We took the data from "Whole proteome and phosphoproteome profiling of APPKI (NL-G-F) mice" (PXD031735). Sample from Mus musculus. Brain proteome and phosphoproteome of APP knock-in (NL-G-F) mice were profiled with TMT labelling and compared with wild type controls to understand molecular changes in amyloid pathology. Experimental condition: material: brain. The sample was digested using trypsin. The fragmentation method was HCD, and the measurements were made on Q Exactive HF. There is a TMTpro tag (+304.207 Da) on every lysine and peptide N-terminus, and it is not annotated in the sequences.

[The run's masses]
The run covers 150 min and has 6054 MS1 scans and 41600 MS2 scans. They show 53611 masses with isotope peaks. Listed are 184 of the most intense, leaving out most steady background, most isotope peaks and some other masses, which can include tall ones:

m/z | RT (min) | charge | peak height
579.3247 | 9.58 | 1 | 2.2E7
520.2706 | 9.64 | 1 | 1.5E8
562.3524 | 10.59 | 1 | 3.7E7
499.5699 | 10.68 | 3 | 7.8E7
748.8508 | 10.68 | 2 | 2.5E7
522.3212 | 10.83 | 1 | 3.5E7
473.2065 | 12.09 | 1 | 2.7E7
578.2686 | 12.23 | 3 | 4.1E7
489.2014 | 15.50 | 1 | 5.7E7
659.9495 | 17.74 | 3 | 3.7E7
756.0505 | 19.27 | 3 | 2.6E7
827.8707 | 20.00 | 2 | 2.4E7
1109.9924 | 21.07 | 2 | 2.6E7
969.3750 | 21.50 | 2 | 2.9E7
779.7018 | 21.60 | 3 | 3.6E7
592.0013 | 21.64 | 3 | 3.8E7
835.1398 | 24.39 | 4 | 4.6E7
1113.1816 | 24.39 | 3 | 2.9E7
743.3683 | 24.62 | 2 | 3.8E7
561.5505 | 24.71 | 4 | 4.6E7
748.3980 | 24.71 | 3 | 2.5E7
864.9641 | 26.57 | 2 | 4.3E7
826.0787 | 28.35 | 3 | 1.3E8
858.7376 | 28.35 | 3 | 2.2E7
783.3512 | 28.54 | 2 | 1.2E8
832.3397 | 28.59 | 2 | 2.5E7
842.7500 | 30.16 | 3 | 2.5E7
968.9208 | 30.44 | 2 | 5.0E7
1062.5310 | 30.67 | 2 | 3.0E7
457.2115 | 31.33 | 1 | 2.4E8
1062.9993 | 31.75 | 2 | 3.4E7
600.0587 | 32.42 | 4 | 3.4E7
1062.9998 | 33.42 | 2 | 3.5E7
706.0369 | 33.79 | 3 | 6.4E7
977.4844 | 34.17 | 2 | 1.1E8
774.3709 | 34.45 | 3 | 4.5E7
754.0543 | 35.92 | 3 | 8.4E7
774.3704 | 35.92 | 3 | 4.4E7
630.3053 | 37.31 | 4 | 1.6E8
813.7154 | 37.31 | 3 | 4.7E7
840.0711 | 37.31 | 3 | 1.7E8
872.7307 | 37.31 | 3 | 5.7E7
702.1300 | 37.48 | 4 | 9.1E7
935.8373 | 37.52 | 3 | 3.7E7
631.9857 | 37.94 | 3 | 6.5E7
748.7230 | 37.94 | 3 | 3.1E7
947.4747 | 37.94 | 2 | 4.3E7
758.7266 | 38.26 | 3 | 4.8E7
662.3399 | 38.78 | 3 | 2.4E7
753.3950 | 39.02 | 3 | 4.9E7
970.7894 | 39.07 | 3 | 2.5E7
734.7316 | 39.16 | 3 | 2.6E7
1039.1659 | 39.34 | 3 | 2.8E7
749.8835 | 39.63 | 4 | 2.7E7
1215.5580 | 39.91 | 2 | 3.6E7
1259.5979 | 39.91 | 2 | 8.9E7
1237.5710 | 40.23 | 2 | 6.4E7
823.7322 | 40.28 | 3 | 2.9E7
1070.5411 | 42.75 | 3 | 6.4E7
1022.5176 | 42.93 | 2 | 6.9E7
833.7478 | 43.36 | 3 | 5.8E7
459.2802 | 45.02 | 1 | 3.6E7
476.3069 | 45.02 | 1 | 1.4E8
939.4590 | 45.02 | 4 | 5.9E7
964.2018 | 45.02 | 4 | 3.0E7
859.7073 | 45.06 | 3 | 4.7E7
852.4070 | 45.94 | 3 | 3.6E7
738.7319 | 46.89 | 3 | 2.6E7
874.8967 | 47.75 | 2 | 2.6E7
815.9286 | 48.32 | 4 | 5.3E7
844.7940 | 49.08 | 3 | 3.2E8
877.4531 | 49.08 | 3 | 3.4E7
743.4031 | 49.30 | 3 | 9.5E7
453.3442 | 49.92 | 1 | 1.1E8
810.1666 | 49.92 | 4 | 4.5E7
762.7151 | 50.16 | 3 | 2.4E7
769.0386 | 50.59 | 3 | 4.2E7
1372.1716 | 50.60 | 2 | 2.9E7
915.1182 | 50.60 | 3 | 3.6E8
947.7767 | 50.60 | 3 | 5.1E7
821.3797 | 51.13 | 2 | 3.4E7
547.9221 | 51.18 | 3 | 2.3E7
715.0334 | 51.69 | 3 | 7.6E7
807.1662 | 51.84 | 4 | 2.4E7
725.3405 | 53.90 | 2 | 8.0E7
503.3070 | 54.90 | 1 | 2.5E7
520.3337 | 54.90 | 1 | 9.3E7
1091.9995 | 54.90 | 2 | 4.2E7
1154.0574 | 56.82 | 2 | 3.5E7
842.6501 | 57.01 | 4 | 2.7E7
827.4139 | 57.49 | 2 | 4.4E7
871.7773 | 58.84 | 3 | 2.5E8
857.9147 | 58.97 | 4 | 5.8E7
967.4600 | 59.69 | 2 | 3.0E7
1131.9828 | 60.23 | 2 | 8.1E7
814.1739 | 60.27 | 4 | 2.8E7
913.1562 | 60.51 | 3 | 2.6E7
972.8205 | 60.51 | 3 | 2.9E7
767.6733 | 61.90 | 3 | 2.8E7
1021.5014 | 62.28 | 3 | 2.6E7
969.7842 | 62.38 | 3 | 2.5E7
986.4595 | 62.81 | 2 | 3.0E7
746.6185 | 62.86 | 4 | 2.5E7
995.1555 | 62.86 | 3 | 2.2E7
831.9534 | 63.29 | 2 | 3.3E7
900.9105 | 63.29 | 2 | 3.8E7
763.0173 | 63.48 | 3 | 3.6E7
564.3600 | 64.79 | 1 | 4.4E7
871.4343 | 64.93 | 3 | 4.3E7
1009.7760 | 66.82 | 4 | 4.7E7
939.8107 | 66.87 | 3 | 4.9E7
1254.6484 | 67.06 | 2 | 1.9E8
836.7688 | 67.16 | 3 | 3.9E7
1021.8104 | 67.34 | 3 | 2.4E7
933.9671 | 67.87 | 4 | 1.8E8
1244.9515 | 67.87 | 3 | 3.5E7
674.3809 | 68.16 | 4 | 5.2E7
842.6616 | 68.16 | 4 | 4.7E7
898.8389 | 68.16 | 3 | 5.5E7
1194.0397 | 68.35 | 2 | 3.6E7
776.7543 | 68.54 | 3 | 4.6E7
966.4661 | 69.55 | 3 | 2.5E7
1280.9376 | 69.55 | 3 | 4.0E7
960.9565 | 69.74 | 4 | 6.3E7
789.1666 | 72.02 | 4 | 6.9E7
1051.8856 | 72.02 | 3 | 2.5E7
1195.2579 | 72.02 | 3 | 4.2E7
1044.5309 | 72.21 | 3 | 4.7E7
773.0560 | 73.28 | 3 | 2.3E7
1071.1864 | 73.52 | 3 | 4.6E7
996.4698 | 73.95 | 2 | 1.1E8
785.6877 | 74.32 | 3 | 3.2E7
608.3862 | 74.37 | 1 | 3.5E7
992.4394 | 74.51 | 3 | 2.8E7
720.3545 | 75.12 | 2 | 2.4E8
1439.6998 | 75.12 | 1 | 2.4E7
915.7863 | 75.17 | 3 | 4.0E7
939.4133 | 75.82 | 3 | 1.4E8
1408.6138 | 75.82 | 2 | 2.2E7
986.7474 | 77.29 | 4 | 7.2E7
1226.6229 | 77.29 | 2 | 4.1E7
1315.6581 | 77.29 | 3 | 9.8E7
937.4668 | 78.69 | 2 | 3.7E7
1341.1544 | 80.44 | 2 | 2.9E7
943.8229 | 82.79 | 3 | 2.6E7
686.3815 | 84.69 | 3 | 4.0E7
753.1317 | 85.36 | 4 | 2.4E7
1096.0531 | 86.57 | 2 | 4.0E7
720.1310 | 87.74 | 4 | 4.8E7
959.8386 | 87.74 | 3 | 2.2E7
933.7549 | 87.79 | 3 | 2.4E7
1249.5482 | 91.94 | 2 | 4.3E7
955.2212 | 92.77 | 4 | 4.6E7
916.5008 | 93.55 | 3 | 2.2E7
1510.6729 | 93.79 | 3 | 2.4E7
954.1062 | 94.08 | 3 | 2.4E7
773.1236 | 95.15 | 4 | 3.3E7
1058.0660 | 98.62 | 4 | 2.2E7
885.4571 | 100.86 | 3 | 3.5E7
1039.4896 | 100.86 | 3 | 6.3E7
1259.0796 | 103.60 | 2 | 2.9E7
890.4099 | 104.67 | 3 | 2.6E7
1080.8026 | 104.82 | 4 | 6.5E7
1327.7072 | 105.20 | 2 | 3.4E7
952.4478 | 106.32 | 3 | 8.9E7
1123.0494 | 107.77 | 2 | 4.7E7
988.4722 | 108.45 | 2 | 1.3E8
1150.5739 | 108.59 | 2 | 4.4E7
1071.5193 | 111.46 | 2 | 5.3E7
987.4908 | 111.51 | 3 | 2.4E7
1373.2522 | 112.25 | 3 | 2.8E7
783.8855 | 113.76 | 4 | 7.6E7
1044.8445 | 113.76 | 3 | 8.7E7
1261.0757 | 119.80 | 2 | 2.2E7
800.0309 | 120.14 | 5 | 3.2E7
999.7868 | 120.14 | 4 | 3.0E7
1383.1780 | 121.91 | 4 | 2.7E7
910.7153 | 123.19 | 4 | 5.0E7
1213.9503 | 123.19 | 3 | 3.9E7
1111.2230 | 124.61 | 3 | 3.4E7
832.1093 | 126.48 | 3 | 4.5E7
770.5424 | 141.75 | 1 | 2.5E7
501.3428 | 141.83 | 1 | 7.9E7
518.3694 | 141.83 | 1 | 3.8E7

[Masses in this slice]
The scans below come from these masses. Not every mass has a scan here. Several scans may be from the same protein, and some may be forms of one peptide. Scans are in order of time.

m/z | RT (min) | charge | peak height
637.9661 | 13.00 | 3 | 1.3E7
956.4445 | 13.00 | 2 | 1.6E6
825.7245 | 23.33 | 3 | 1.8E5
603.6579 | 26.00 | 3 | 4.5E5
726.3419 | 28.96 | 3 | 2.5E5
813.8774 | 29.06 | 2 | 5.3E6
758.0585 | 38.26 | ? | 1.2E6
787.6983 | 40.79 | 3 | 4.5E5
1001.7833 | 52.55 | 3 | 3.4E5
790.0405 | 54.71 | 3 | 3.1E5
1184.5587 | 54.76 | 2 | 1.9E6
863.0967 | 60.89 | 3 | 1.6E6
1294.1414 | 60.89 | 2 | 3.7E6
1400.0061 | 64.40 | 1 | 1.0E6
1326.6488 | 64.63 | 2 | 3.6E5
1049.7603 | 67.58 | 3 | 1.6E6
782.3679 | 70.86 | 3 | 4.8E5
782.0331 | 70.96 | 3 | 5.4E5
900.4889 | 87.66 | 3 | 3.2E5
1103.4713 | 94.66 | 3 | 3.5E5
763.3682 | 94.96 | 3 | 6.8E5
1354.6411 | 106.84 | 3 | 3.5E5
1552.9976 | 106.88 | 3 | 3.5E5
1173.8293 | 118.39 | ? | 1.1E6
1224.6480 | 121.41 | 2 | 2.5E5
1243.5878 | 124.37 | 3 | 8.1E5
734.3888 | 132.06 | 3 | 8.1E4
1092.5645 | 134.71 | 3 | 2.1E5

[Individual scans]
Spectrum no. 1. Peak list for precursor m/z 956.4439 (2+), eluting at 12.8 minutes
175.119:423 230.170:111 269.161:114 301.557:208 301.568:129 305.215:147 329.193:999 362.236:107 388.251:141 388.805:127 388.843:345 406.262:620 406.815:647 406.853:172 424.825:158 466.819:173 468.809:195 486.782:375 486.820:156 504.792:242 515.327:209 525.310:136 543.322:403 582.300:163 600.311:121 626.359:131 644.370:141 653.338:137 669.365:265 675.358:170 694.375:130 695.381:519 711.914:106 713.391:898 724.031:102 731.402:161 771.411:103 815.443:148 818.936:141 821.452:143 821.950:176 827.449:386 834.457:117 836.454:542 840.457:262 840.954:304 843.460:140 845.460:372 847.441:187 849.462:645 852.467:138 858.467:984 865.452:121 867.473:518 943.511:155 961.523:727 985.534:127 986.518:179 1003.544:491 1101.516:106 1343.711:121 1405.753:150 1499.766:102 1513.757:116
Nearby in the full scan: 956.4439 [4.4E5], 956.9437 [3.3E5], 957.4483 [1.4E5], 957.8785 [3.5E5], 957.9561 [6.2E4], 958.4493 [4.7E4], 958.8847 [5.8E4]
Fragment ions:
  175.12 y_1
  329.19 y_3
  1101.52 y_10
  406.26 b_1
  543.32 b_2
  644.37 b_3
  582.30 y_6-H3PO4
  653.34 y_7-H3PO4
  1003.54 y_10-H3PO4
  525.31 b_2-H2O
  626.36 b_3-H2O
  713.39 b_4-H3PO4
  515.33 a_2
  305.22 whole tag
First choice: THTS(+79.97)PPRAPSS(+79.97)PGR
Chance of being right: 90%
Alternative assignments: THTS(+79.97)PPRAPS(+79.97)SPGR, probability 10%
Protein: Hepatic and glial cell adhesion molecule (Hepacam, Q640R3)

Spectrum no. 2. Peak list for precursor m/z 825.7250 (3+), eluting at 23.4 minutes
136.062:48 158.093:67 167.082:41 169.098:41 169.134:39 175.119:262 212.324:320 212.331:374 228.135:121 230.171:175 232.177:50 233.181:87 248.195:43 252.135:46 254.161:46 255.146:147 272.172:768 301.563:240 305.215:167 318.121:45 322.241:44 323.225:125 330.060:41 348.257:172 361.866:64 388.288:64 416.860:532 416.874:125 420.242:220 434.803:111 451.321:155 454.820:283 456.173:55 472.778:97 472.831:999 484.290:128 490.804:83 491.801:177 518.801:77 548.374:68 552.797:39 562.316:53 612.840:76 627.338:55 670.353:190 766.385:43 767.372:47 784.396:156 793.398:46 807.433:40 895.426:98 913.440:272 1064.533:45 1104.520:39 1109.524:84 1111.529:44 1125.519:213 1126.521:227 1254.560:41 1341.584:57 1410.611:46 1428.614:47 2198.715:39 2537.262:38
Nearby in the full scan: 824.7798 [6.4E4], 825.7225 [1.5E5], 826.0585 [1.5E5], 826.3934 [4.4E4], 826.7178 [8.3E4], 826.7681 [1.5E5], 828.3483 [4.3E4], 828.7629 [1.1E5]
Fragment ions:
  175.12 y_1
  272.17 y_2
  670.35 y_6
  784.40 y_7
  913.44 y_8
  1125.52 y_10
  1254.56 y_11
  1341.58 y_12
  420.24 b_1
  484.29 b_3^2
  158.09 y_1-NH3
  254.16 y_2-H2O
  255.15 y_2-NH3
  766.39 y_7-H2O
  767.37 y_7-NH3
  895.43 y_8-H2O
  1410.61 y_13-H3PO4
  518.80 b_4-H3PO4^2
  562.32 b_5-H3PO4^2
  456.17 internal PDEN
  305.22 whole tag
  1126.52 y_10+i
First choice: DKDS(+79.97)SEPDENPATEPR
Chance of being right: 95%
Protein: Hepatic and glial cell adhesion molecule (Hepacam, Q640R3)

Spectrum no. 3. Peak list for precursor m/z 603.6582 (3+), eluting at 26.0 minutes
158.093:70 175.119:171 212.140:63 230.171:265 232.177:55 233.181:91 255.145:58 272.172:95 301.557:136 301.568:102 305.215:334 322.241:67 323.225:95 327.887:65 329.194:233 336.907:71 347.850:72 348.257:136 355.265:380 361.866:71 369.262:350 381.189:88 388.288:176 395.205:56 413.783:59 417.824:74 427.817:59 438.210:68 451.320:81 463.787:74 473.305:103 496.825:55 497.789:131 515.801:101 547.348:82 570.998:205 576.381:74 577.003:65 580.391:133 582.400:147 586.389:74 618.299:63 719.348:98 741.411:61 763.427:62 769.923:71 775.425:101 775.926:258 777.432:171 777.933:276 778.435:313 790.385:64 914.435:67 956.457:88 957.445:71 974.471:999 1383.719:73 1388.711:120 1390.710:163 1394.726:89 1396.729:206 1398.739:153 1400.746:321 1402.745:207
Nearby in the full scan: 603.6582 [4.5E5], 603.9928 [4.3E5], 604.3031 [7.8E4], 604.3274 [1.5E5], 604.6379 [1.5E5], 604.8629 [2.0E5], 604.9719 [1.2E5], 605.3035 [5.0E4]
Fragment ions:
  175.12 y_1
  272.17 y_2
  329.19 y_3
  369.26 b_1^2
  496.83 b_4^2
  547.35 b_5^2
  158.09 y_1-NH3
  255.15 y_2-NH3
  618.30 y_6-H3PO4
  719.35 y_7-H3PO4
  790.39 y_8-H3PO4
  974.47 y_10-H3PO4
  571.00 precursor-H3PO4^3
  305.22 whole tag
First choice: KPSATYGS(+79.97)GPR
Chance of being right: 99%
Protein: Brain-enriched guanylate kinase-associated protein (Begain, Q68EF6)

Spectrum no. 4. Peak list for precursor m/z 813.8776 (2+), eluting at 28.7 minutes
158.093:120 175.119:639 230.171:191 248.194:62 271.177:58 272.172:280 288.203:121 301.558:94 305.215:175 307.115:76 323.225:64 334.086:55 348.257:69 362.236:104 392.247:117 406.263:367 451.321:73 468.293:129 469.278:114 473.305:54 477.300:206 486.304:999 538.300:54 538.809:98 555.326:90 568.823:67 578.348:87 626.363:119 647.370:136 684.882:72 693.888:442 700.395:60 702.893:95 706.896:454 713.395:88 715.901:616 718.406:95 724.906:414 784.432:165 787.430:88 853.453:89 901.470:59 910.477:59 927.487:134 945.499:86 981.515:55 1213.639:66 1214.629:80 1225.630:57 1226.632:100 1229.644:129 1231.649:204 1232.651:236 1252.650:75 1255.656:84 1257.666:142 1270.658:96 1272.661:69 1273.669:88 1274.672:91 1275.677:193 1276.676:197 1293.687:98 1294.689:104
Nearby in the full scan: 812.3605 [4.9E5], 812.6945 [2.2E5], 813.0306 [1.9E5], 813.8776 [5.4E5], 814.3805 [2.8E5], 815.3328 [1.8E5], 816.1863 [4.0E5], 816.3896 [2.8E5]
Fragment ions:
  175.12 y_1
  288.20 y_2
  486.30 y_4
  406.26 b_1
  477.30 b_2
  578.35 b_3
  158.09 y_1-NH3
  271.18 y_2-NH3
  468.29 y_4-H2O
  469.28 y_4-NH3
  555.33 y_5-H3PO4
  626.36 y_6-H3PO4
  713.40 y_7-H3PO4
  784.43 y_8-H3PO4
  647.37 b_4-H3PO4
  718.41 b_5-H3PO4
  305.22 whole tag
First choice: TATS(+79.97)ASAS(+79.97)PTLR
Chance of being right: 98%
Protein: Auxilin (Dnajc6, Q80TZ3)

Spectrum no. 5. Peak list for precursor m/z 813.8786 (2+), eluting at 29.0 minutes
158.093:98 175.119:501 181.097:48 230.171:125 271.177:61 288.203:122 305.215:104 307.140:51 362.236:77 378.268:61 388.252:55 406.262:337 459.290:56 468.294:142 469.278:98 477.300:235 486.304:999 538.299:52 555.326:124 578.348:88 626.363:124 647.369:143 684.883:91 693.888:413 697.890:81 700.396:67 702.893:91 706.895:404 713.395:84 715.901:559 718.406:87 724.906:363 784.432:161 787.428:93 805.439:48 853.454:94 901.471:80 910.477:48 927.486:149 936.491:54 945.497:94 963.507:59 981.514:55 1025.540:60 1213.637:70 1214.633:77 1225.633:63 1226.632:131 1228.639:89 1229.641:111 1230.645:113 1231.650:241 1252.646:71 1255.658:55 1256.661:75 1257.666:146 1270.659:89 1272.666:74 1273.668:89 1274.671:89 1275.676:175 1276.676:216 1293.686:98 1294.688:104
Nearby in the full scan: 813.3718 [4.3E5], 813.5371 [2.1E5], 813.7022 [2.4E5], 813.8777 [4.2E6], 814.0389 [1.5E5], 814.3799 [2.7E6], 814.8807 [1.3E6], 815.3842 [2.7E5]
Same precursor as scan 4 and at about the same time. The peaks in common include scan 4's b_1, b_2, b_3, y_1, y_2 and y_4.
Fragment ions:
  175.12 y_1
  288.20 y_2
  486.30 y_4
  406.26 b_1
  477.30 b_2
  578.35 b_3
  158.09 y_1-NH3
  271.18 y_2-NH3
  468.29 y_4-H2O
  469.28 y_4-NH3
  555.33 y_5-H3PO4
  626.36 y_6-H3PO4
  713.40 y_7-H3PO4
  784.43 y_8-H3PO4
  459.29 b_2-H2O
  647.37 b_4-H3PO4
  718.41 b_5-H3PO4
  805.44 b_6-H3PO4
  378.27 a_1
  305.22 whole tag
First choice: TATS(+79.97)ASAS(+79.97)PTLR
Chance of being right: 95%
Protein: Auxilin (Dnajc6, Q80TZ3)

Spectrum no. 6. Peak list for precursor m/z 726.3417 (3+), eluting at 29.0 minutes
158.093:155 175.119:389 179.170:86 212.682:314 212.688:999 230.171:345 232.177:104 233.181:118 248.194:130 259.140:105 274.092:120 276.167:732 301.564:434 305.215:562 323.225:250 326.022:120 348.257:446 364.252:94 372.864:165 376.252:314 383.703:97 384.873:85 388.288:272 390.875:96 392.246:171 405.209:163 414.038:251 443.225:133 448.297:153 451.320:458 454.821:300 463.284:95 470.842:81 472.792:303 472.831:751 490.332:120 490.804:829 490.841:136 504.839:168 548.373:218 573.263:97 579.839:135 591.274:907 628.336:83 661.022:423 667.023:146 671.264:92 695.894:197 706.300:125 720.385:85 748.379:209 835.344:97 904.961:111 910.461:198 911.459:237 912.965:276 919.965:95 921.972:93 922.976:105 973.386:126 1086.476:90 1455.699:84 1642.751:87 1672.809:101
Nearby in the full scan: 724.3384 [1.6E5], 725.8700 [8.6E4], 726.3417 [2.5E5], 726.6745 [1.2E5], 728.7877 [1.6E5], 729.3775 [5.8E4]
Fragment ions:
  175.12 y_1
  276.17 y_2
  405.21 y_3
  591.27 y_5
  706.30 y_6
  835.34 y_7
  376.25 b_1
  463.28 b_2
  448.30 b_3^2
  504.84 b_4^2
  158.09 y_1-NH3
  259.14 y_2-NH3
  573.26 y_5-H2O
  348.26 a_1
  305.22 whole tag
First choice: ASKIS(+79.97)S(+79.97)EDGEETR
Chance of being right: 99%
Protein: DENN domain-containing protein 1B (Dennd1b, Q3U1T9)

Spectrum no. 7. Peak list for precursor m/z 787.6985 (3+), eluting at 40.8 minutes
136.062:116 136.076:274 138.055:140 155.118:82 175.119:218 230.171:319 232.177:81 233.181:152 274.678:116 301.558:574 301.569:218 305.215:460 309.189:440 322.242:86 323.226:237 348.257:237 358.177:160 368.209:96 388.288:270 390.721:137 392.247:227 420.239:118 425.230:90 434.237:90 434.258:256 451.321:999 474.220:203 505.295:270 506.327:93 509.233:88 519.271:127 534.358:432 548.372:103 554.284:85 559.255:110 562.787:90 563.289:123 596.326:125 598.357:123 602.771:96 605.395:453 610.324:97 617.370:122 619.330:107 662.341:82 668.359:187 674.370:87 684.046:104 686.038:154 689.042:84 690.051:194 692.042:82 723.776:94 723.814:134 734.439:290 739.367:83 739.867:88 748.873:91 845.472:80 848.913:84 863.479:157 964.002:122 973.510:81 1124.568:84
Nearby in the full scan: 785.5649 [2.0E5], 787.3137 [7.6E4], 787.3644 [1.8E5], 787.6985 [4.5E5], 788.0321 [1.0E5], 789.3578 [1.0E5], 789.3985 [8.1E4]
Fragment ions:
  451.32 y_1
  598.36 y_2
  392.25 b_1
  274.68 b_2^2
  358.18 b_3^2
  534.36 y_2-CH4SO
  605.40 y_3-CH4SO
  734.44 y_4-CH4SO
  863.48 y_5-CH4SO
  617.37 b_3-H3PO4
  309.19 b_3-H3PO4^2
  390.72 b_4-H3PO4^2
  474.22 b_5-H3PO4^2
  136.08 immonium Y
  305.22 whole tag
First choice: SRS(+79.97)YS(+79.97)STSIEEAM(+15.99)K isolated at M+1
Chance of being right: 25%
Alternative assignments: SRS(+79.97)YSSTS(+79.97)IEEAM(+15.99)K isolated at M+1, probability 15%; SRS(+79.97)YSS(+79.97)TSIEEAM(+15.99)K isolated at M+1, probability 15%; SRS(+79.97)YSST(+79.97)SIEEAM(+15.99)K isolated at M+1, probability 10%
Protein: RalBP1-associated Eps domain-containing protein 2 (Reps2, Q80XA6), if the peptide is right

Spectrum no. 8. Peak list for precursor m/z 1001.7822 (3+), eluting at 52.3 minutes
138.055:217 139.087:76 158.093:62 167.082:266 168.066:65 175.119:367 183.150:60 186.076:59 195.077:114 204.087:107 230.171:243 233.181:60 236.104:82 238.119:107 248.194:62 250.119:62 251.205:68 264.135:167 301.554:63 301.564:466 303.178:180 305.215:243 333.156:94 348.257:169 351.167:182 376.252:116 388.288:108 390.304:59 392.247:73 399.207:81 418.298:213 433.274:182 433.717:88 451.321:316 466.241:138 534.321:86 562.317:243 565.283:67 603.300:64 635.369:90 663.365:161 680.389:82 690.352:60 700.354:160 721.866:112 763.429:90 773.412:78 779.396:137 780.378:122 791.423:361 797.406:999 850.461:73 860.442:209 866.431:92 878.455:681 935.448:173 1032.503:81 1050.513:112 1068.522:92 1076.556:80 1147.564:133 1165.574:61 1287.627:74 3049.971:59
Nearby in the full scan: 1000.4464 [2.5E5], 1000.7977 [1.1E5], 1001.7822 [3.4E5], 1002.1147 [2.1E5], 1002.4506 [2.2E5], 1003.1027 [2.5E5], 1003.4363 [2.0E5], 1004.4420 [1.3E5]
Fragment ions:
  175.12 y_1
  303.18 y_2
  466.24 y_3
  603.30 y_4
  700.35 y_5
  797.41 y_6
  399.21 y_6^2
  433.27 b_1
  562.32 b_2
  663.37 b_3
  791.42 b_4
  878.46 b_5
  1076.56 b_7
  158.09 y_1-NH3
  780.38 y_6-NH3
  866.43 y_7-H3PO4
  433.72 y_7-H3PO4^2
  1050.51 y_9-H3PO4
  1147.56 y_10-H3PO4
  773.41 b_4-H2O
  860.44 b_5-H2O
  534.32 a_2
  635.37 a_3
  763.43 a_4
  850.46 a_5
  305.22 whole tag
First choice: QETQSPTM(+15.99)SPLAS(+79.97)PPSS(+79.97)PPHYQR
Chance of being right: 65%
Alternative assignments: QETQSPTM(+15.99)S(+79.97)PLASPPSS(+79.97)PPHYQR, probability 25%; QETQSPTM(+15.99)S(+79.97)PLAS(+79.97)PPSSPPHYQR, probability 10%
Protein: RalBP1-associated Eps domain-containing protein 2 (Reps2, Q80XA6)

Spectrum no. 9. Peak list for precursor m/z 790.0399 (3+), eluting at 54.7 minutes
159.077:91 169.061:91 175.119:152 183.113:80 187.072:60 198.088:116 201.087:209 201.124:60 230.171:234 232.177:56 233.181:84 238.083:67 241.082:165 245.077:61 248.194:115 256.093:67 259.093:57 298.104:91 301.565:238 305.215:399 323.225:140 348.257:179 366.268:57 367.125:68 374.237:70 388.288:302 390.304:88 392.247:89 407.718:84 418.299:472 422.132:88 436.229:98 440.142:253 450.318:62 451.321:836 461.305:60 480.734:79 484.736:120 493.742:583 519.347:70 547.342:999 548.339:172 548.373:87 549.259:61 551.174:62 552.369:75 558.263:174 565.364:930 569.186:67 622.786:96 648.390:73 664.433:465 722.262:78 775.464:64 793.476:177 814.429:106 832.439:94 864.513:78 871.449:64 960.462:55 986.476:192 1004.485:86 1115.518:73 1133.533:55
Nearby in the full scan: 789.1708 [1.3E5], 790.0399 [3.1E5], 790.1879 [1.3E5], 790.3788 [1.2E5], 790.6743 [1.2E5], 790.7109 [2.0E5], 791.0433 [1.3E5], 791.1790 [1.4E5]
Fragment ions:
  451.32 y_1
  565.36 y_2
  664.43 y_3
  793.48 y_4
  864.51 y_5
  418.30 b_1
  547.34 b_2
  648.39 b_3
  548.34 y_2-NH3
  775.46 y_4-H2O
  832.44 b_5-H3PO4
  1004.49 b_7-H3PO4
  1133.53 b_8-H3PO4
  390.30 a_1
  519.35 a_2
  159.08 internal SA
  169.06 internal EG-H2O
  187.07 internal EG
  201.09 internal AE
  241.08 internal EE-H2O
  245.08 internal DE
  259.09 internal EE
  305.22 whole tag
First choice: LETS(+79.97)DGDEEGSAEVNK
Chance of being right: 98%
Protein: Transient receptor potential cation channel subfamily V member 2 (Trpv2, Q9WTR1)

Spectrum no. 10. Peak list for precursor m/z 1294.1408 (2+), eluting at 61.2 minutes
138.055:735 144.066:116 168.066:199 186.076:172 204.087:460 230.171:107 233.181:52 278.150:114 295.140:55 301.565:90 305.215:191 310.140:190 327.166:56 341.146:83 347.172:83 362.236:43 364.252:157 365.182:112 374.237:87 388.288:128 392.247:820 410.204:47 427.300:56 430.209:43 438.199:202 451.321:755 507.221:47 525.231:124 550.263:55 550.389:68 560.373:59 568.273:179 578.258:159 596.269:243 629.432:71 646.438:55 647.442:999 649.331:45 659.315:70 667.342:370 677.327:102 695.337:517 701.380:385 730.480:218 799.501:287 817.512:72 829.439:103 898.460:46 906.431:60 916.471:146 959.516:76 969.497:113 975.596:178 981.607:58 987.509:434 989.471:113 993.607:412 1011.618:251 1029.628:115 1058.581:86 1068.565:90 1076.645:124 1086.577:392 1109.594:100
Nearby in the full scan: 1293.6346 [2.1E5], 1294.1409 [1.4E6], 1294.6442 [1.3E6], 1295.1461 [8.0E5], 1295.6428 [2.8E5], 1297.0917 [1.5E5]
Fragment ions:
  451.32 y_1
  550.39 y_2
  647.44 y_3
  1109.59 y_7
  392.25 b_1
  701.38 b_4
  829.44 b_5
  916.47 b_6
  987.51 b_7
  1086.58 b_8
  629.43 y_3-H2O
  730.48 y_4-H3PO4
  817.51 y_5-H3PO4
  1011.62 y_7-H3PO4
  898.46 b_6-H2O
  969.50 b_7-H2O
  1068.57 b_8-H2O
  364.25 a_1
  959.52 a_7
  1058.58 a_8
  310.14 internal PPD
  341.15 internal PDQ
  438.20 internal PPDQ
  525.23 internal PPDQS
  596.27 internal PPDQSA
  305.22 whole tag
First choice: SPPDQSAVPNT(+79.97)PPST(+79.97)PVK
Chance of being right: 95%
Protein: Alpha-adducin (Add1, Q9QYC0)

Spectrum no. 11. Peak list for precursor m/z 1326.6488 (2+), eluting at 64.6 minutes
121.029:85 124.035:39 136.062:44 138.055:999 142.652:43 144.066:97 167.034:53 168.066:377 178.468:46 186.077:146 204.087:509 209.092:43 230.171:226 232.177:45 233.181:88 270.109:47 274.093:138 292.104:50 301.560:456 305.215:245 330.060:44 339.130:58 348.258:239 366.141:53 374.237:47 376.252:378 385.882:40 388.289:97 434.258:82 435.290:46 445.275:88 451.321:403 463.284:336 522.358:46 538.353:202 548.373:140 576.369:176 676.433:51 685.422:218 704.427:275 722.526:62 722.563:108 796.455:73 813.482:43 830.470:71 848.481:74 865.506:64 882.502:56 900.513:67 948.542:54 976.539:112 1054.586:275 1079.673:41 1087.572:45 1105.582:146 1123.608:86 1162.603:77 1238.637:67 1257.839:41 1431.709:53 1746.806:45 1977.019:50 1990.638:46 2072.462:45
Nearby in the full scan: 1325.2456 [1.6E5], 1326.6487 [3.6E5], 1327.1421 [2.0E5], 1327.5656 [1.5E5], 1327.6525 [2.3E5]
Fragment ions:
  451.32 y_1
  538.35 y_2
  685.42 y_3
  813.48 y_4
  900.51 y_5
  1054.59 y_7
  376.25 b_1
  463.28 b_2
  576.37 b_3
  704.43 b_4
  848.48 b_6
  976.54 b_7
  1105.58 b_8
  1162.60 b_9
  1431.71 b_12
  796.46 y_4-NH3
  882.50 y_5-H2O
  1123.61 y_8-H3PO4
  1238.64 y_9-H3PO4
  445.28 b_2-H2O
  830.47 b_6-H2O
  1087.57 b_8-H2O
  348.26 a_1
  435.29 a_2
  548.37 a_3
  676.43 a_4
  948.54 a_7
  270.11 internal PGD
  305.22 whole tag
First choice: ASLQSGQEGPGDS(+79.97)PGSQFSK
Chance of being right: 99%
Protein: Forkhead box protein O1 (Foxo1, Q9R1E0)

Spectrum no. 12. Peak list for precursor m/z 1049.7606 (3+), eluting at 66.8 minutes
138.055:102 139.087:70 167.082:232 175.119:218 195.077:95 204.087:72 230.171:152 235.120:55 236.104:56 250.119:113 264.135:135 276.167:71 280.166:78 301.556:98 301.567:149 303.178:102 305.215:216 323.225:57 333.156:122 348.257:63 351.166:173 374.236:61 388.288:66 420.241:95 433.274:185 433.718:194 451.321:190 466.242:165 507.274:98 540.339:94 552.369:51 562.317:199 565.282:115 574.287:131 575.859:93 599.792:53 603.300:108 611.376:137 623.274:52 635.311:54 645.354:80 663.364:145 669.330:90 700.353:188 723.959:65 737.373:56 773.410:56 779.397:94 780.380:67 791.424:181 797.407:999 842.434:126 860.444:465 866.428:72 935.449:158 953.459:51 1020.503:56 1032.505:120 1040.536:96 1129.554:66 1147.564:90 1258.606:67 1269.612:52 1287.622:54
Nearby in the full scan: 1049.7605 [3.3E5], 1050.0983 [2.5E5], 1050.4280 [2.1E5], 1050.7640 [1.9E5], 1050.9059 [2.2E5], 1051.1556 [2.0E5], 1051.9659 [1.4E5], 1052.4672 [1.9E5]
Fragment ions:
  175.12 y_1
  303.18 y_2
  466.24 y_3
  603.30 y_4
  700.35 y_5
  797.41 y_6
  623.27 y_10^2
  433.27 b_1
  562.32 b_2
  663.36 b_3
  791.42 b_4
  780.38 y_6-NH3
  866.43 y_7-H3PO4
  433.72 y_7-H3PO4^2
  953.46 y_8-H3PO4
  1147.56 y_10-H3PO4
  574.29 y_10-H3PO4^2
  645.35 b_3-H2O
  773.41 b_4-H2O
  860.44 b_5-H3PO4
  235.12 internal PH
  305.22 whole tag
First choice: QETQS(+79.97)PTMS(+79.97)PLAS(+79.97)PPSS(+79.97)PPHYQR
Chance of being right: 70%
Alternative assignments: QETQS(+79.97)PT(+79.97)MSPLAS(+79.97)PPSS(+79.97)PPHYQR, probability 20%; QETQS(+79.97)PT(+79.97)MS(+79.97)PLASPPSS(+79.97)PPHYQR, probability 5%
Protein: RalBP1-associated Eps domain-containing protein 2 (Reps2, Q80XA6)

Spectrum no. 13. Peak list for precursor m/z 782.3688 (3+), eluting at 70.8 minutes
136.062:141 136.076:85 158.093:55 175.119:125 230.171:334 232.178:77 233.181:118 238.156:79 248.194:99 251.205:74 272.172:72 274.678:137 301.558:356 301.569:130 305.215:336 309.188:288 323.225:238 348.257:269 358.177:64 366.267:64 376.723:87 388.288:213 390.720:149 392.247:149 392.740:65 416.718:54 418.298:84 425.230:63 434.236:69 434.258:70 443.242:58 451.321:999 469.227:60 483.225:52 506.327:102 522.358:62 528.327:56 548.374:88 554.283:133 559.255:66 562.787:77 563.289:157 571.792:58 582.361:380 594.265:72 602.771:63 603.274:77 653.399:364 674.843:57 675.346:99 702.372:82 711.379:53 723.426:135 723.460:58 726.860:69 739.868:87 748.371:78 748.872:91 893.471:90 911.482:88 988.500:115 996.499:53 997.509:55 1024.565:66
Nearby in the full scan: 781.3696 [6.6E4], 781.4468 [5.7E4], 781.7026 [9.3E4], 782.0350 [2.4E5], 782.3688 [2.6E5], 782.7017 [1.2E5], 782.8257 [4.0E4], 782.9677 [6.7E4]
Fragment ions:
  451.32 y_1
  582.36 y_2
  653.40 y_3
  911.48 y_5
  1024.57 y_6
  392.25 b_1
  274.68 b_2^2
  358.18 b_3^2
  483.23 b_5^2
  893.47 y_5-H2O
  309.19 b_3-H3PO4^2
  390.72 b_4-H3PO4^2
  434.24 b_5-H3PO4^2
  136.08 immonium Y
  305.22 whole tag
First choice: SRS(+79.97)YSS(+79.97)TSIEEAMK isolated at M+1
Chance of being right: 40%
Alternative assignments: SRS(+79.97)YSSTS(+79.97)IEEAMK isolated at M+1, probability 35%; SRS(+79.97)YSST(+79.97)SIEEAMK isolated at M+1, probability 20%
Protein: RalBP1-associated Eps domain-containing protein 2 (Reps2, Q80XA6)

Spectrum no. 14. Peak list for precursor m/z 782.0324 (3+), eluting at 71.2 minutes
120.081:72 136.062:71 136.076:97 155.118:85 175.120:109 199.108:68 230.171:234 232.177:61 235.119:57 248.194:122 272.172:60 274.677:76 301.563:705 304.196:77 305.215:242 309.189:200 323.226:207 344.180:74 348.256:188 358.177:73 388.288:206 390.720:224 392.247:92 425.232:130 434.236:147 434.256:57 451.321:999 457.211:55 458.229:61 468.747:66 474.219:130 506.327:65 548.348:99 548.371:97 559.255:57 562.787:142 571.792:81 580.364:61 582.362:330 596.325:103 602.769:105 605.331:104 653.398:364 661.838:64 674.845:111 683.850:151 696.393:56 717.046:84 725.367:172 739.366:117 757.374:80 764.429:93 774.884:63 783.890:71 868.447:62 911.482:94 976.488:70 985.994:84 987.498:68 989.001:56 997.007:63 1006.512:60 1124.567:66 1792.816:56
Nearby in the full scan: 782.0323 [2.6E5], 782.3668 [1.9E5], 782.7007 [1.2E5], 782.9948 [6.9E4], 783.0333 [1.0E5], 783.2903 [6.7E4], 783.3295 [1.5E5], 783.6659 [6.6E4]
Fragment ions:
  451.32 y_1
  582.36 y_2
  653.40 y_3
  911.48 y_5
  392.25 b_1
  548.35 b_2
  274.68 b_2^2
  358.18 b_3^2
  764.43 y_4-H2O
  309.19 b_3-H3PO4^2
  390.72 b_4-H3PO4^2
  474.22 b_5-H3PO4^2
  136.08 immonium Y
  305.22 whole tag
First choice: SRS(+79.97)YS(+79.97)STSIEEAMK
Chance of being right: 40%
Alternative assignments: SRS(+79.97)YSSTS(+79.97)IEEAMK, probability 20%; SRS(+79.97)YSS(+79.97)TSIEEAMK, probability 20%; SRS(+79.97)YSST(+79.97)SIEEAMK, probability 15%
Protein: RalBP1-associated Eps domain-containing protein 2 (Reps2, Q80XA6)

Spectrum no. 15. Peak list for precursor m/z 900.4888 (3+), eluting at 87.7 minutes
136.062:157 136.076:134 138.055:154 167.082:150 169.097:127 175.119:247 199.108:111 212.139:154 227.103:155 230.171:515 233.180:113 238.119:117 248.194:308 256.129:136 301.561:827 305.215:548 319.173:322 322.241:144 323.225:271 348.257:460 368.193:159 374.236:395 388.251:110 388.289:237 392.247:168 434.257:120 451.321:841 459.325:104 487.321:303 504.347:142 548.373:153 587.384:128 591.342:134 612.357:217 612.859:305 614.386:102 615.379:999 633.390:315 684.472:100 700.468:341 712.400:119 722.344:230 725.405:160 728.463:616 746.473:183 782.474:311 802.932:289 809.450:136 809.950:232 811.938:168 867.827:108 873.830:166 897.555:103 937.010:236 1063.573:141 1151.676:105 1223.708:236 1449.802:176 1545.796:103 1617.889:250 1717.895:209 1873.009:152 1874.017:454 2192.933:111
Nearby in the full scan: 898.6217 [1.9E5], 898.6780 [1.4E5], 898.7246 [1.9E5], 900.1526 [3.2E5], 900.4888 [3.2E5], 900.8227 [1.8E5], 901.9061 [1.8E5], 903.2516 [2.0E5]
Fragment ions:
  451.32 y_1
  614.39 y_2
  782.47 y_4
  1223.71 y_8
  612.36 y_8^2
  1449.80 y_10
  725.41 y_10^2
  1617.89 y_12
  809.45 y_12^2
  1873.01 y_15
  937.01 y_15^2
  487.32 b_2-H3PO4
  615.38 b_3-H3PO4
  728.46 b_4-H3PO4
  1151.68 b_9-H3PO4
  238.12 internal PAS-H2O
  256.13 internal PAS
  136.08 immonium Y
  305.22 whole tag
  612.86 y_8^2+i
  809.95 y_12^2+i
  1874.02 y_15+i
First choice: S(+79.97)LQLPASPAPEPSTRPAYK isolated at M+1
Chance of being right: 80%
Alternative assignments: SLQLPAS(+79.97)PAPEPSTRPAYK isolated at M+1, probability 20%
Protein: Pleckstrin homology domain-containing family A member 6 (Plekha6, Q7TQG1)

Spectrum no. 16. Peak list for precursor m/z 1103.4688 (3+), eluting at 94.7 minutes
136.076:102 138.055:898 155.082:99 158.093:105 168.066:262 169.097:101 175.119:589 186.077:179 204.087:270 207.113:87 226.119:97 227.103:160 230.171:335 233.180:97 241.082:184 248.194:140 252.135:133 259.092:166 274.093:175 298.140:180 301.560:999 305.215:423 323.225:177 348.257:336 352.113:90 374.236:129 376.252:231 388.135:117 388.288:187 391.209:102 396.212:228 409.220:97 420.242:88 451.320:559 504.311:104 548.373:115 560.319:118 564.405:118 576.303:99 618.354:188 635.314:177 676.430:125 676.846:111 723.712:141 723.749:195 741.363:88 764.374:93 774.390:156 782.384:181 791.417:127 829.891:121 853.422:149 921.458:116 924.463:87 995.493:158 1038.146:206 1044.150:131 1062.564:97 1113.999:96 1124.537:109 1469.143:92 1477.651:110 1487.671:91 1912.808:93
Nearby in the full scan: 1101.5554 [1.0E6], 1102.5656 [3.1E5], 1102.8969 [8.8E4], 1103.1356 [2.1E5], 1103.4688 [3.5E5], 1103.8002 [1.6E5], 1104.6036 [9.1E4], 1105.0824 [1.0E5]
Fragment ions:
  175.12 y_1
  791.42 y_6
  396.21 y_6^2
  576.30 y_10^2
  376.25 b_1
  504.31 b_2
  618.35 b_3
  158.09 y_1-NH3
  774.39 y_6-NH3
  921.46 y_7-NH3
  348.26 a_1
  298.14 internal PEA
  388.14 internal EEE
  391.21 internal AYR
  136.08 immonium Y
  305.22 whole tag
First choice: AQNS(+79.97)T(+79.97)DSAAEEEEEAEAAAFPEAYRR isolated at M+2
Chance of being right: 25%
Alternative assignments: AQNS(+79.97)TDS(+79.97)AAEEEEEAEAAAFPEAYRR isolated at M+2, probability 25%; AQNST(+79.97)DS(+79.97)AAEEEEEAEAAAFPEAYRR isolated at M+2, probability 10%
Protein: Brain-enriched guanylate kinase-associated protein (Begain, Q68EF6), if the peptide is right

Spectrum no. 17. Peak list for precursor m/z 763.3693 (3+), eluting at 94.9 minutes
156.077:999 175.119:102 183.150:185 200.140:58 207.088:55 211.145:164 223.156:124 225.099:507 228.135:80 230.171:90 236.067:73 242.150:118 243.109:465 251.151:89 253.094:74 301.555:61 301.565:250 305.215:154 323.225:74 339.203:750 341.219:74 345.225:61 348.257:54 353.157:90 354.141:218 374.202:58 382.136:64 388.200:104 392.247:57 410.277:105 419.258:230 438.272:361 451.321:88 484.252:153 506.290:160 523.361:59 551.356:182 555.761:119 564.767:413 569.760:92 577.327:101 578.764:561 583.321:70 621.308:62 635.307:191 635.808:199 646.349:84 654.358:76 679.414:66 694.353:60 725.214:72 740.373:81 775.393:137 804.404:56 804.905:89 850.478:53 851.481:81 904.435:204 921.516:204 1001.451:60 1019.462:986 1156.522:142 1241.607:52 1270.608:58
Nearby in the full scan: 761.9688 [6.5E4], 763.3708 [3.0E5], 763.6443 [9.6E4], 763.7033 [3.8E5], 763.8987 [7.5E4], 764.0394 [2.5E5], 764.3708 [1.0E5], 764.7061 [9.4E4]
Fragment ions:
  156.08 y_1
  243.11 y_2
  484.25 y_4
  583.32 y_5
  921.52 y_8
  419.26 b_1
  506.29 b_2
  577.33 b_3
  225.10 y_2-H2O
  353.16 y_3-H2O
  354.14 y_3-NH3
  694.35 y_6-NH3
  646.35 b_4-H3PO4
  775.39 b_5-H3PO4
  904.44 b_6-H3PO4
  1019.46 b_7-H3PO4
  1156.52 b_8-H3PO4
  578.76 b_8-H3PO4^2
  635.31 b_9-H3PO4^2
  740.37 b_11-H3PO4^2
  804.40 b_12-H3PO4^2
  183.15 internal LP-CO
  200.14 internal QV-CO
  211.15 internal LP
  223.16 internal HL-CO
  228.14 internal QV
  242.15 internal LQ
  251.15 internal HL
  253.09 internal DH
  339.20 internal PLQ
  341.22 internal LQV
  382.14 internal EDH
  438.27 internal PLQV
  551.36 internal PLQVL
  679.41 internal PLQVLQ
  305.22 whole tag
  635.81 b_9-H3PO4^2+i
  804.91 b_12-H3PO4^2+i
First choice: NSAS(+79.97)EEDHLPLQVLQSH
Chance of being right: 99%
Protein: Transient receptor potential cation channel subfamily V member 2 (Trpv2, Q9WTR1)

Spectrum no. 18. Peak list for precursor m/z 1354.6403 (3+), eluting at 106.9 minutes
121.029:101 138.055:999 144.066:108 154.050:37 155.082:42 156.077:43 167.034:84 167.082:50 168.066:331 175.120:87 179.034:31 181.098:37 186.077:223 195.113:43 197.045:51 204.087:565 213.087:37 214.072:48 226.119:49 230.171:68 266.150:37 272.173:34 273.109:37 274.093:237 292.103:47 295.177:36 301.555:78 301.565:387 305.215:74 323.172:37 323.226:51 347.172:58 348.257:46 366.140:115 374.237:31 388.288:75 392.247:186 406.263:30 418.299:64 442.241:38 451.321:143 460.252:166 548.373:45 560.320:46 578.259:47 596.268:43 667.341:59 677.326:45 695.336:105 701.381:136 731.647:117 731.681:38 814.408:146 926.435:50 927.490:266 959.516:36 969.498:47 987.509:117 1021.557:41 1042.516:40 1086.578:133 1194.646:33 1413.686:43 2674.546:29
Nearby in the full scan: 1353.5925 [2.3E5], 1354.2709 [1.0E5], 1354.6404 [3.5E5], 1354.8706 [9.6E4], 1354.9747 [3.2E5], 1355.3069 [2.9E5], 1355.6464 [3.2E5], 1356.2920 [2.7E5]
Relative to scan 10, the neutral mass is about 1474.63 Da heavier. Recurring here: that scan's b_1, b_4, b_7 and b_8.
Fragment ions:
  175.12 y_1
  460.25 y_4
  814.41 y_7
  927.49 y_8
  1042.52 y_9
  1413.69 y_12
  1021.56 y_15^2
  392.25 b_1
  701.38 b_4
  987.51 b_7
  1086.58 b_8
  442.24 y_4-H2O
  969.50 b_7-H2O
  959.52 a_7
  596.27 internal PPDQSA
  305.22 whole tag
First choice: SPPDQSAVPNT(+79.97)PPS(+79.97)T(+79.97)PVKLEEDLPQEPTSR
Chance of being right: 85%
Protein: Alpha-adducin (Add1, Q9QYC0)

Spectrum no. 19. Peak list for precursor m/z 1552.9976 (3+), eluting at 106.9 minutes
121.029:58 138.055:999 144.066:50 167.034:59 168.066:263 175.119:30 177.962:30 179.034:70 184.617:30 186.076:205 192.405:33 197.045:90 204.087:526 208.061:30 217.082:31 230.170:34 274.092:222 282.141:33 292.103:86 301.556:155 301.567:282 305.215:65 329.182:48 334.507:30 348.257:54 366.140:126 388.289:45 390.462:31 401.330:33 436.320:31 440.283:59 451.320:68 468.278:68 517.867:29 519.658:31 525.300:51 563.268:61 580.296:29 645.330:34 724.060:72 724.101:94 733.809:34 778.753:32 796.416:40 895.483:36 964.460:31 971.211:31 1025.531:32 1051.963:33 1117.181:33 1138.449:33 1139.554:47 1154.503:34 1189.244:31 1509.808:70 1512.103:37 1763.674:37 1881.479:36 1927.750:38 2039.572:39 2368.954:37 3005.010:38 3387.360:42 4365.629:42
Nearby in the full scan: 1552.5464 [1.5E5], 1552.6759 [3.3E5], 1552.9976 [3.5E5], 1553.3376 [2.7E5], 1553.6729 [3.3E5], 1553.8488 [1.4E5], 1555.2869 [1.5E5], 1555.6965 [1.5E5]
Fragment ions: none
First choice: no reliable match

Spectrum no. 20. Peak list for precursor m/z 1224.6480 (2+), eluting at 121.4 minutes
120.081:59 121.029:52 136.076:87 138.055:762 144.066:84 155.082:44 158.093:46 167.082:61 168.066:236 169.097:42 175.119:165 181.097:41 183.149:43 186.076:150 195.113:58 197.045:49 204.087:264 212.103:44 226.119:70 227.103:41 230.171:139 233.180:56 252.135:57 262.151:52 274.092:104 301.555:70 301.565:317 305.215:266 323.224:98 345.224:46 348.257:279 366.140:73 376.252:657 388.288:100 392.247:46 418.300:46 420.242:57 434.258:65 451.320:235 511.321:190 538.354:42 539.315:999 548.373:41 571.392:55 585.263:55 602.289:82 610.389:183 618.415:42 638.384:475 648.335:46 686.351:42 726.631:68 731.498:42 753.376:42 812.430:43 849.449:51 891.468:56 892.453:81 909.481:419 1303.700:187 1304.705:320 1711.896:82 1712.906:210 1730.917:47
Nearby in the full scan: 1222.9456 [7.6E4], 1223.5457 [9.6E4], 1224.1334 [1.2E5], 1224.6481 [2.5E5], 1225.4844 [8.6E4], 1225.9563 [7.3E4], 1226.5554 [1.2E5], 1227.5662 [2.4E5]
Fragment ions:
  175.12 y_1
  262.15 y_2
  602.29 y_5
  812.43 y_7
  909.48 y_8
  1303.70 y_12
  376.25 b_1
  539.32 b_2
  638.38 b_3
  158.09 y_1-NH3
  585.26 y_5-NH3
  891.47 y_8-H2O
  892.45 y_8-NH3
  1711.90 y_16-H3PO4
  348.26 a_1
  511.32 a_2
  610.39 a_3
  195.11 internal PP
  212.10 internal PN
  648.34 internal PPLPNE
  136.08 immonium Y
  305.22 whole tag
  1304.71 y_12+i
  1712.91 y_16-H3PO4+i
First choice: AYVPLES(+79.97)PPTVPPLPNESR isolated at M+1
Chance of being right: 90%
Protein: Pleckstrin homology domain-containing family A member 6 (Plekha6, Q7TQG1)

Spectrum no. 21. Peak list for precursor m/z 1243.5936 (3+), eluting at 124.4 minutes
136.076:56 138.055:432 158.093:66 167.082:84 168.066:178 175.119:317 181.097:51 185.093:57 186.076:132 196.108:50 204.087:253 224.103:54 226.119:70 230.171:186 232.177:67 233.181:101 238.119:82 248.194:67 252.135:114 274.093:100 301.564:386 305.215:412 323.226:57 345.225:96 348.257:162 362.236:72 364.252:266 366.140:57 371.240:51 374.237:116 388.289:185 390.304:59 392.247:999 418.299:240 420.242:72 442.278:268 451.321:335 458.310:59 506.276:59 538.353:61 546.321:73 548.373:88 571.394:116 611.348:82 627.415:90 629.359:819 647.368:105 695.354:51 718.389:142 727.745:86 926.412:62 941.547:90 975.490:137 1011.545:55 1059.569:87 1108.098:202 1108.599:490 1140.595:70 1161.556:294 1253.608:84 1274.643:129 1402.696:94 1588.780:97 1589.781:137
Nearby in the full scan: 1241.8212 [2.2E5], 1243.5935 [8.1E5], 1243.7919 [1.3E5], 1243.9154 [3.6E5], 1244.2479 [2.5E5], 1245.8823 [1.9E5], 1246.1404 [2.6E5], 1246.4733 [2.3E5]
Fragment ions:
  175.12 y_1
  506.28 y_4
  392.25 b_1
  546.32 b_3
  158.09 y_1-NH3
  371.24 y_3-CH4SO
  442.28 y_4-CH4SO
  718.39 y_6-CH4SO
  975.49 y_8-CH4SO
  1161.56 y_10-CH4SO
  1274.64 y_11-CH4SO
  1402.70 y_12-CH4SO
  1588.78 y_13-CH4SO
  629.36 b_4-H3PO4
  364.25 a_1
  226.12 internal PAG
  627.42 internal PPK
  941.55 internal PPKWQ
  305.22 whole tag
  1589.78 y_13-CH4SO+i
First choice: SPGT(+79.97)PAGEGSGS(+79.97)PPKWQIGEQEFEALM(+15.99)R isolated at M+1
Chance of being right: 35%
Alternative assignments: SPGT(+79.97)PAGEGS(+79.97)GSPPKWQIGEQEFEALM(+15.99)R isolated at M+1, probability 15%; SPGTPAGEGS(+79.97)GS(+79.97)PPKWQIGEQEFEALM(+15.99)R isolated at M+1, probability 10%
Protein: Alpha-adducin (Add1, Q9QYC0), if the peptide is right

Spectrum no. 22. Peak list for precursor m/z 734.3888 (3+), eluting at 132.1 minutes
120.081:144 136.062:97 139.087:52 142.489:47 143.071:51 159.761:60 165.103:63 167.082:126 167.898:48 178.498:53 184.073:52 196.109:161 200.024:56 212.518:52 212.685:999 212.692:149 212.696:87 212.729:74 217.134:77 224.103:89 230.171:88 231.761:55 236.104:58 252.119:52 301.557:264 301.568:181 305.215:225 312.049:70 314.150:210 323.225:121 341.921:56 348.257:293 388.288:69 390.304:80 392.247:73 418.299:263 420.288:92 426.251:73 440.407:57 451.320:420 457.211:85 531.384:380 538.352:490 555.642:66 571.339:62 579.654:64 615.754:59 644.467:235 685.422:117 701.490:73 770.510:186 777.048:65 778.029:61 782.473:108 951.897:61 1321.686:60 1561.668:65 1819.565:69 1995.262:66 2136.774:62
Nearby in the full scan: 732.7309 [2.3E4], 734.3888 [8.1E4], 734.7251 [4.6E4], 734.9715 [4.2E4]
Fragment ions:
  451.32 y_1
  538.35 y_2
  685.42 y_3
  782.47 y_4
  418.30 b_1
  531.38 b_2
  644.47 b_3
  701.49 b_4
  426.25 y_5-H3PO4^2
  770.51 b_5-H3PO4
  390.30 a_1
  120.08 immonium F
  305.22 whole tag
First choice: LLLGS(+79.97)PSSLS(+79.97)PFSK
Chance of being right: 85%
Protein: BCL11 transcription factor A (Bcl11a, Q9QYE3)

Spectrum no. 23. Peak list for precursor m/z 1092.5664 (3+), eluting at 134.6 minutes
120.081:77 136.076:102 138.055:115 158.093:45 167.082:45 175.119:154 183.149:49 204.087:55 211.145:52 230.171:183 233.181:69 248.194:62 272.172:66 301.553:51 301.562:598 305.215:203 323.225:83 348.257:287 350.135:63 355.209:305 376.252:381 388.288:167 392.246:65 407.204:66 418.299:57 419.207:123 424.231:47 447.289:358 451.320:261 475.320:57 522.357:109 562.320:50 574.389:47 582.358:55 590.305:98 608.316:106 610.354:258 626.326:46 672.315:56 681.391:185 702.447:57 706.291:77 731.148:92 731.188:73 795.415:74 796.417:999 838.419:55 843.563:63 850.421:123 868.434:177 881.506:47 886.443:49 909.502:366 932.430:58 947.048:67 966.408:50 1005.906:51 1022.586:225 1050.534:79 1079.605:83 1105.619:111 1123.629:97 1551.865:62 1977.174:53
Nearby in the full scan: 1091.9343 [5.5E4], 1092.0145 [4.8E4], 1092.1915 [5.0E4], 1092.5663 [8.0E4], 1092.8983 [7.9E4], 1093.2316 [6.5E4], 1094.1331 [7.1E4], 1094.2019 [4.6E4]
Fragment ions:
  175.12 y_1
  419.21 y_3
  376.25 b_1
  447.29 b_2
  610.35 b_3
  681.39 b_4
  796.42 b_5
  909.50 b_6
  1022.59 b_7
  1123.63 b_8
  158.09 y_1-NH3
  355.21 y_3-CH4SO
  672.32 y_6-H3PO4
  706.29 y_6-CH4SO
  932.43 y_8-H3PO4
  966.41 y_8-CH4SO
  1105.62 b_8-H2O
  348.26 a_1
  582.36 a_3
  881.51 a_6
  183.15 internal PL-CO
  211.15 internal PL
  350.14 internal YAD
  843.56 internal PLISK
  136.08 immonium Y
  305.22 whole tag
First choice: AAYADLLTPLISKLS(+79.97)PYPSS(+79.97)PM(+15.99)R
Chance of being right: 65%
Alternative assignments: AAYADLLTPLISKLS(+79.97)PYPS(+79.97)SPM(+15.99)R, probability 15%; AAYADLLTPLIS(+79.97)KLSPYPSS(+79.97)PM(+15.99)R, probability 10%
Protein: WD repeat-containing protein 47 (Wdr47, Q8CGF6)

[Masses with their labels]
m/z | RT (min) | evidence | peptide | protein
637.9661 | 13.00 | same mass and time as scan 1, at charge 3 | THTS(+79.97)PPRAPSS(+79.97)PGR (site uncertain) | Hepacam
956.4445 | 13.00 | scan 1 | THTS(+79.97)PPRAPSS(+79.97)PGR (site uncertain) | Hepacam
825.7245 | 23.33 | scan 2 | DKDS(+79.97)SEPDENPATEPR | Hepacam
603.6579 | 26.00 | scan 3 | KPSATYGS(+79.97)GPR | Begain
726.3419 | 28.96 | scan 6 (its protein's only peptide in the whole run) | ASKIS(+79.97)S(+79.97)EDGEETR | Dennd1b (rests on one peptide)
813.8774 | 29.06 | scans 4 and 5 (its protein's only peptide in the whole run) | TATS(+79.97)ASAS(+79.97)PTLR | Dnajc6 (rests on one peptide)
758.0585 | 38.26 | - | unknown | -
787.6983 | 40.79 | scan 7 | SRS(+79.97)YS(+79.97)STSIEEAM(+15.99)K isolated at M+1 (only a guess) | Reps2, if the peptide is right
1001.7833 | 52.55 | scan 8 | QETQSPTM(+15.99)SPLAS(+79.97)PPSS(+79.97)PPHYQR (site uncertain) | Reps2
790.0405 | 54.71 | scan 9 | LETS(+79.97)DGDEEGSAEVNK | Trpv2
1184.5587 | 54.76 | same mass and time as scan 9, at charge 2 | LETS(+79.97)DGDEEGSAEVNK | Trpv2
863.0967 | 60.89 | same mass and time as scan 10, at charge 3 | SPPDQSAVPNT(+79.97)PPST(+79.97)PVK | Add1
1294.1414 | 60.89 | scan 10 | SPPDQSAVPNT(+79.97)PPST(+79.97)PVK | Add1
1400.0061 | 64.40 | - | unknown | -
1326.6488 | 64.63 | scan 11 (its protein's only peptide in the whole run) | ASLQSGQEGPGDS(+79.97)PGSQFSK | Foxo1 (rests on one peptide)
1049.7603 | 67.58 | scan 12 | QETQS(+79.97)PTMS(+79.97)PLAS(+79.97)PPSS(+79.97)PPHYQR (site uncertain) | Reps2
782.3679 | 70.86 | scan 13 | SRS(+79.97)YSS(+79.97)TSIEEAMK isolated at M+1 (site uncertain) | Reps2
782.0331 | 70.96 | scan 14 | SRS(+79.97)YS(+79.97)STSIEEAMK (site uncertain) | Reps2
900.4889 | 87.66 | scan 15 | S(+79.97)LQLPASPAPEPSTRPAYK isolated at M+1 (site uncertain) | Plekha6
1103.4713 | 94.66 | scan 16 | AQNS(+79.97)T(+79.97)DSAAEEEEEAEAAAFPEAYRR isolated at M+2 (only a guess) | Begain, if the peptide is right
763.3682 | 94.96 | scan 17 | NSAS(+79.97)EEDHLPLQVLQSH | Trpv2
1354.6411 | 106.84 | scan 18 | SPPDQSAVPNT(+79.97)PPS(+79.97)T(+79.97)PVKLEEDLPQEPTSR | Add1
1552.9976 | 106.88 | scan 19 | unknown | -
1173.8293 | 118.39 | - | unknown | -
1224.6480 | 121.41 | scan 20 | AYVPLES(+79.97)PPTVPPLPNESR isolated at M+1 | Plekha6
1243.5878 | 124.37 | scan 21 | SPGT(+79.97)PAGEGSGS(+79.97)PPKWQIGEQEFEALM(+15.99)R isolated at M+1 (only a guess) | Add1, if the peptide is right
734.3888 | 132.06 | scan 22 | LLLGS(+79.97)PSSLS(+79.97)PFSK | Bcl11a
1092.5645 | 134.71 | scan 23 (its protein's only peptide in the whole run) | AAYADLLTPLISKLS(+79.97)PYPSS(+79.97)PM(+15.99)R (site uncertain) | Wdr47 (rests on one peptide)

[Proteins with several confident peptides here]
- Scans 1 and 2: 2 peptides of Hepatic and glial cell adhesion molecule (Hepacam, Q640R3). These scans cover residues 317-332 and 376-389 of its 418 residues.
- Scans 8, 12, 13 and 14: 2 peptides of RalBP1-associated Eps domain-containing protein 2 (Reps2, Q80XA6). These scans cover residues 169-191 and 446-459 of its 647 residues. Scan 7 may belong here too.
- Scans 9 and 17: 2 peptides of Transient receptor potential cation channel subfamily V member 2 (Trpv2, Q9WTR1). These scans cover residues 12-27 and 740-756 of its 756 residues.
- Scans 10 and 18: 2 peptides of Alpha-adducin (Add1, Q9QYC0). These scans cover residues 600-629 of its 735 residues. Scan 21 may belong here too.
- Scans 15 and 20: 2 peptides of Pleckstrin homology domain-containing family A member 6 (Plekha6, Q7TQG1). These scans cover residues 810-828 and 967-985 of its 1173 residues.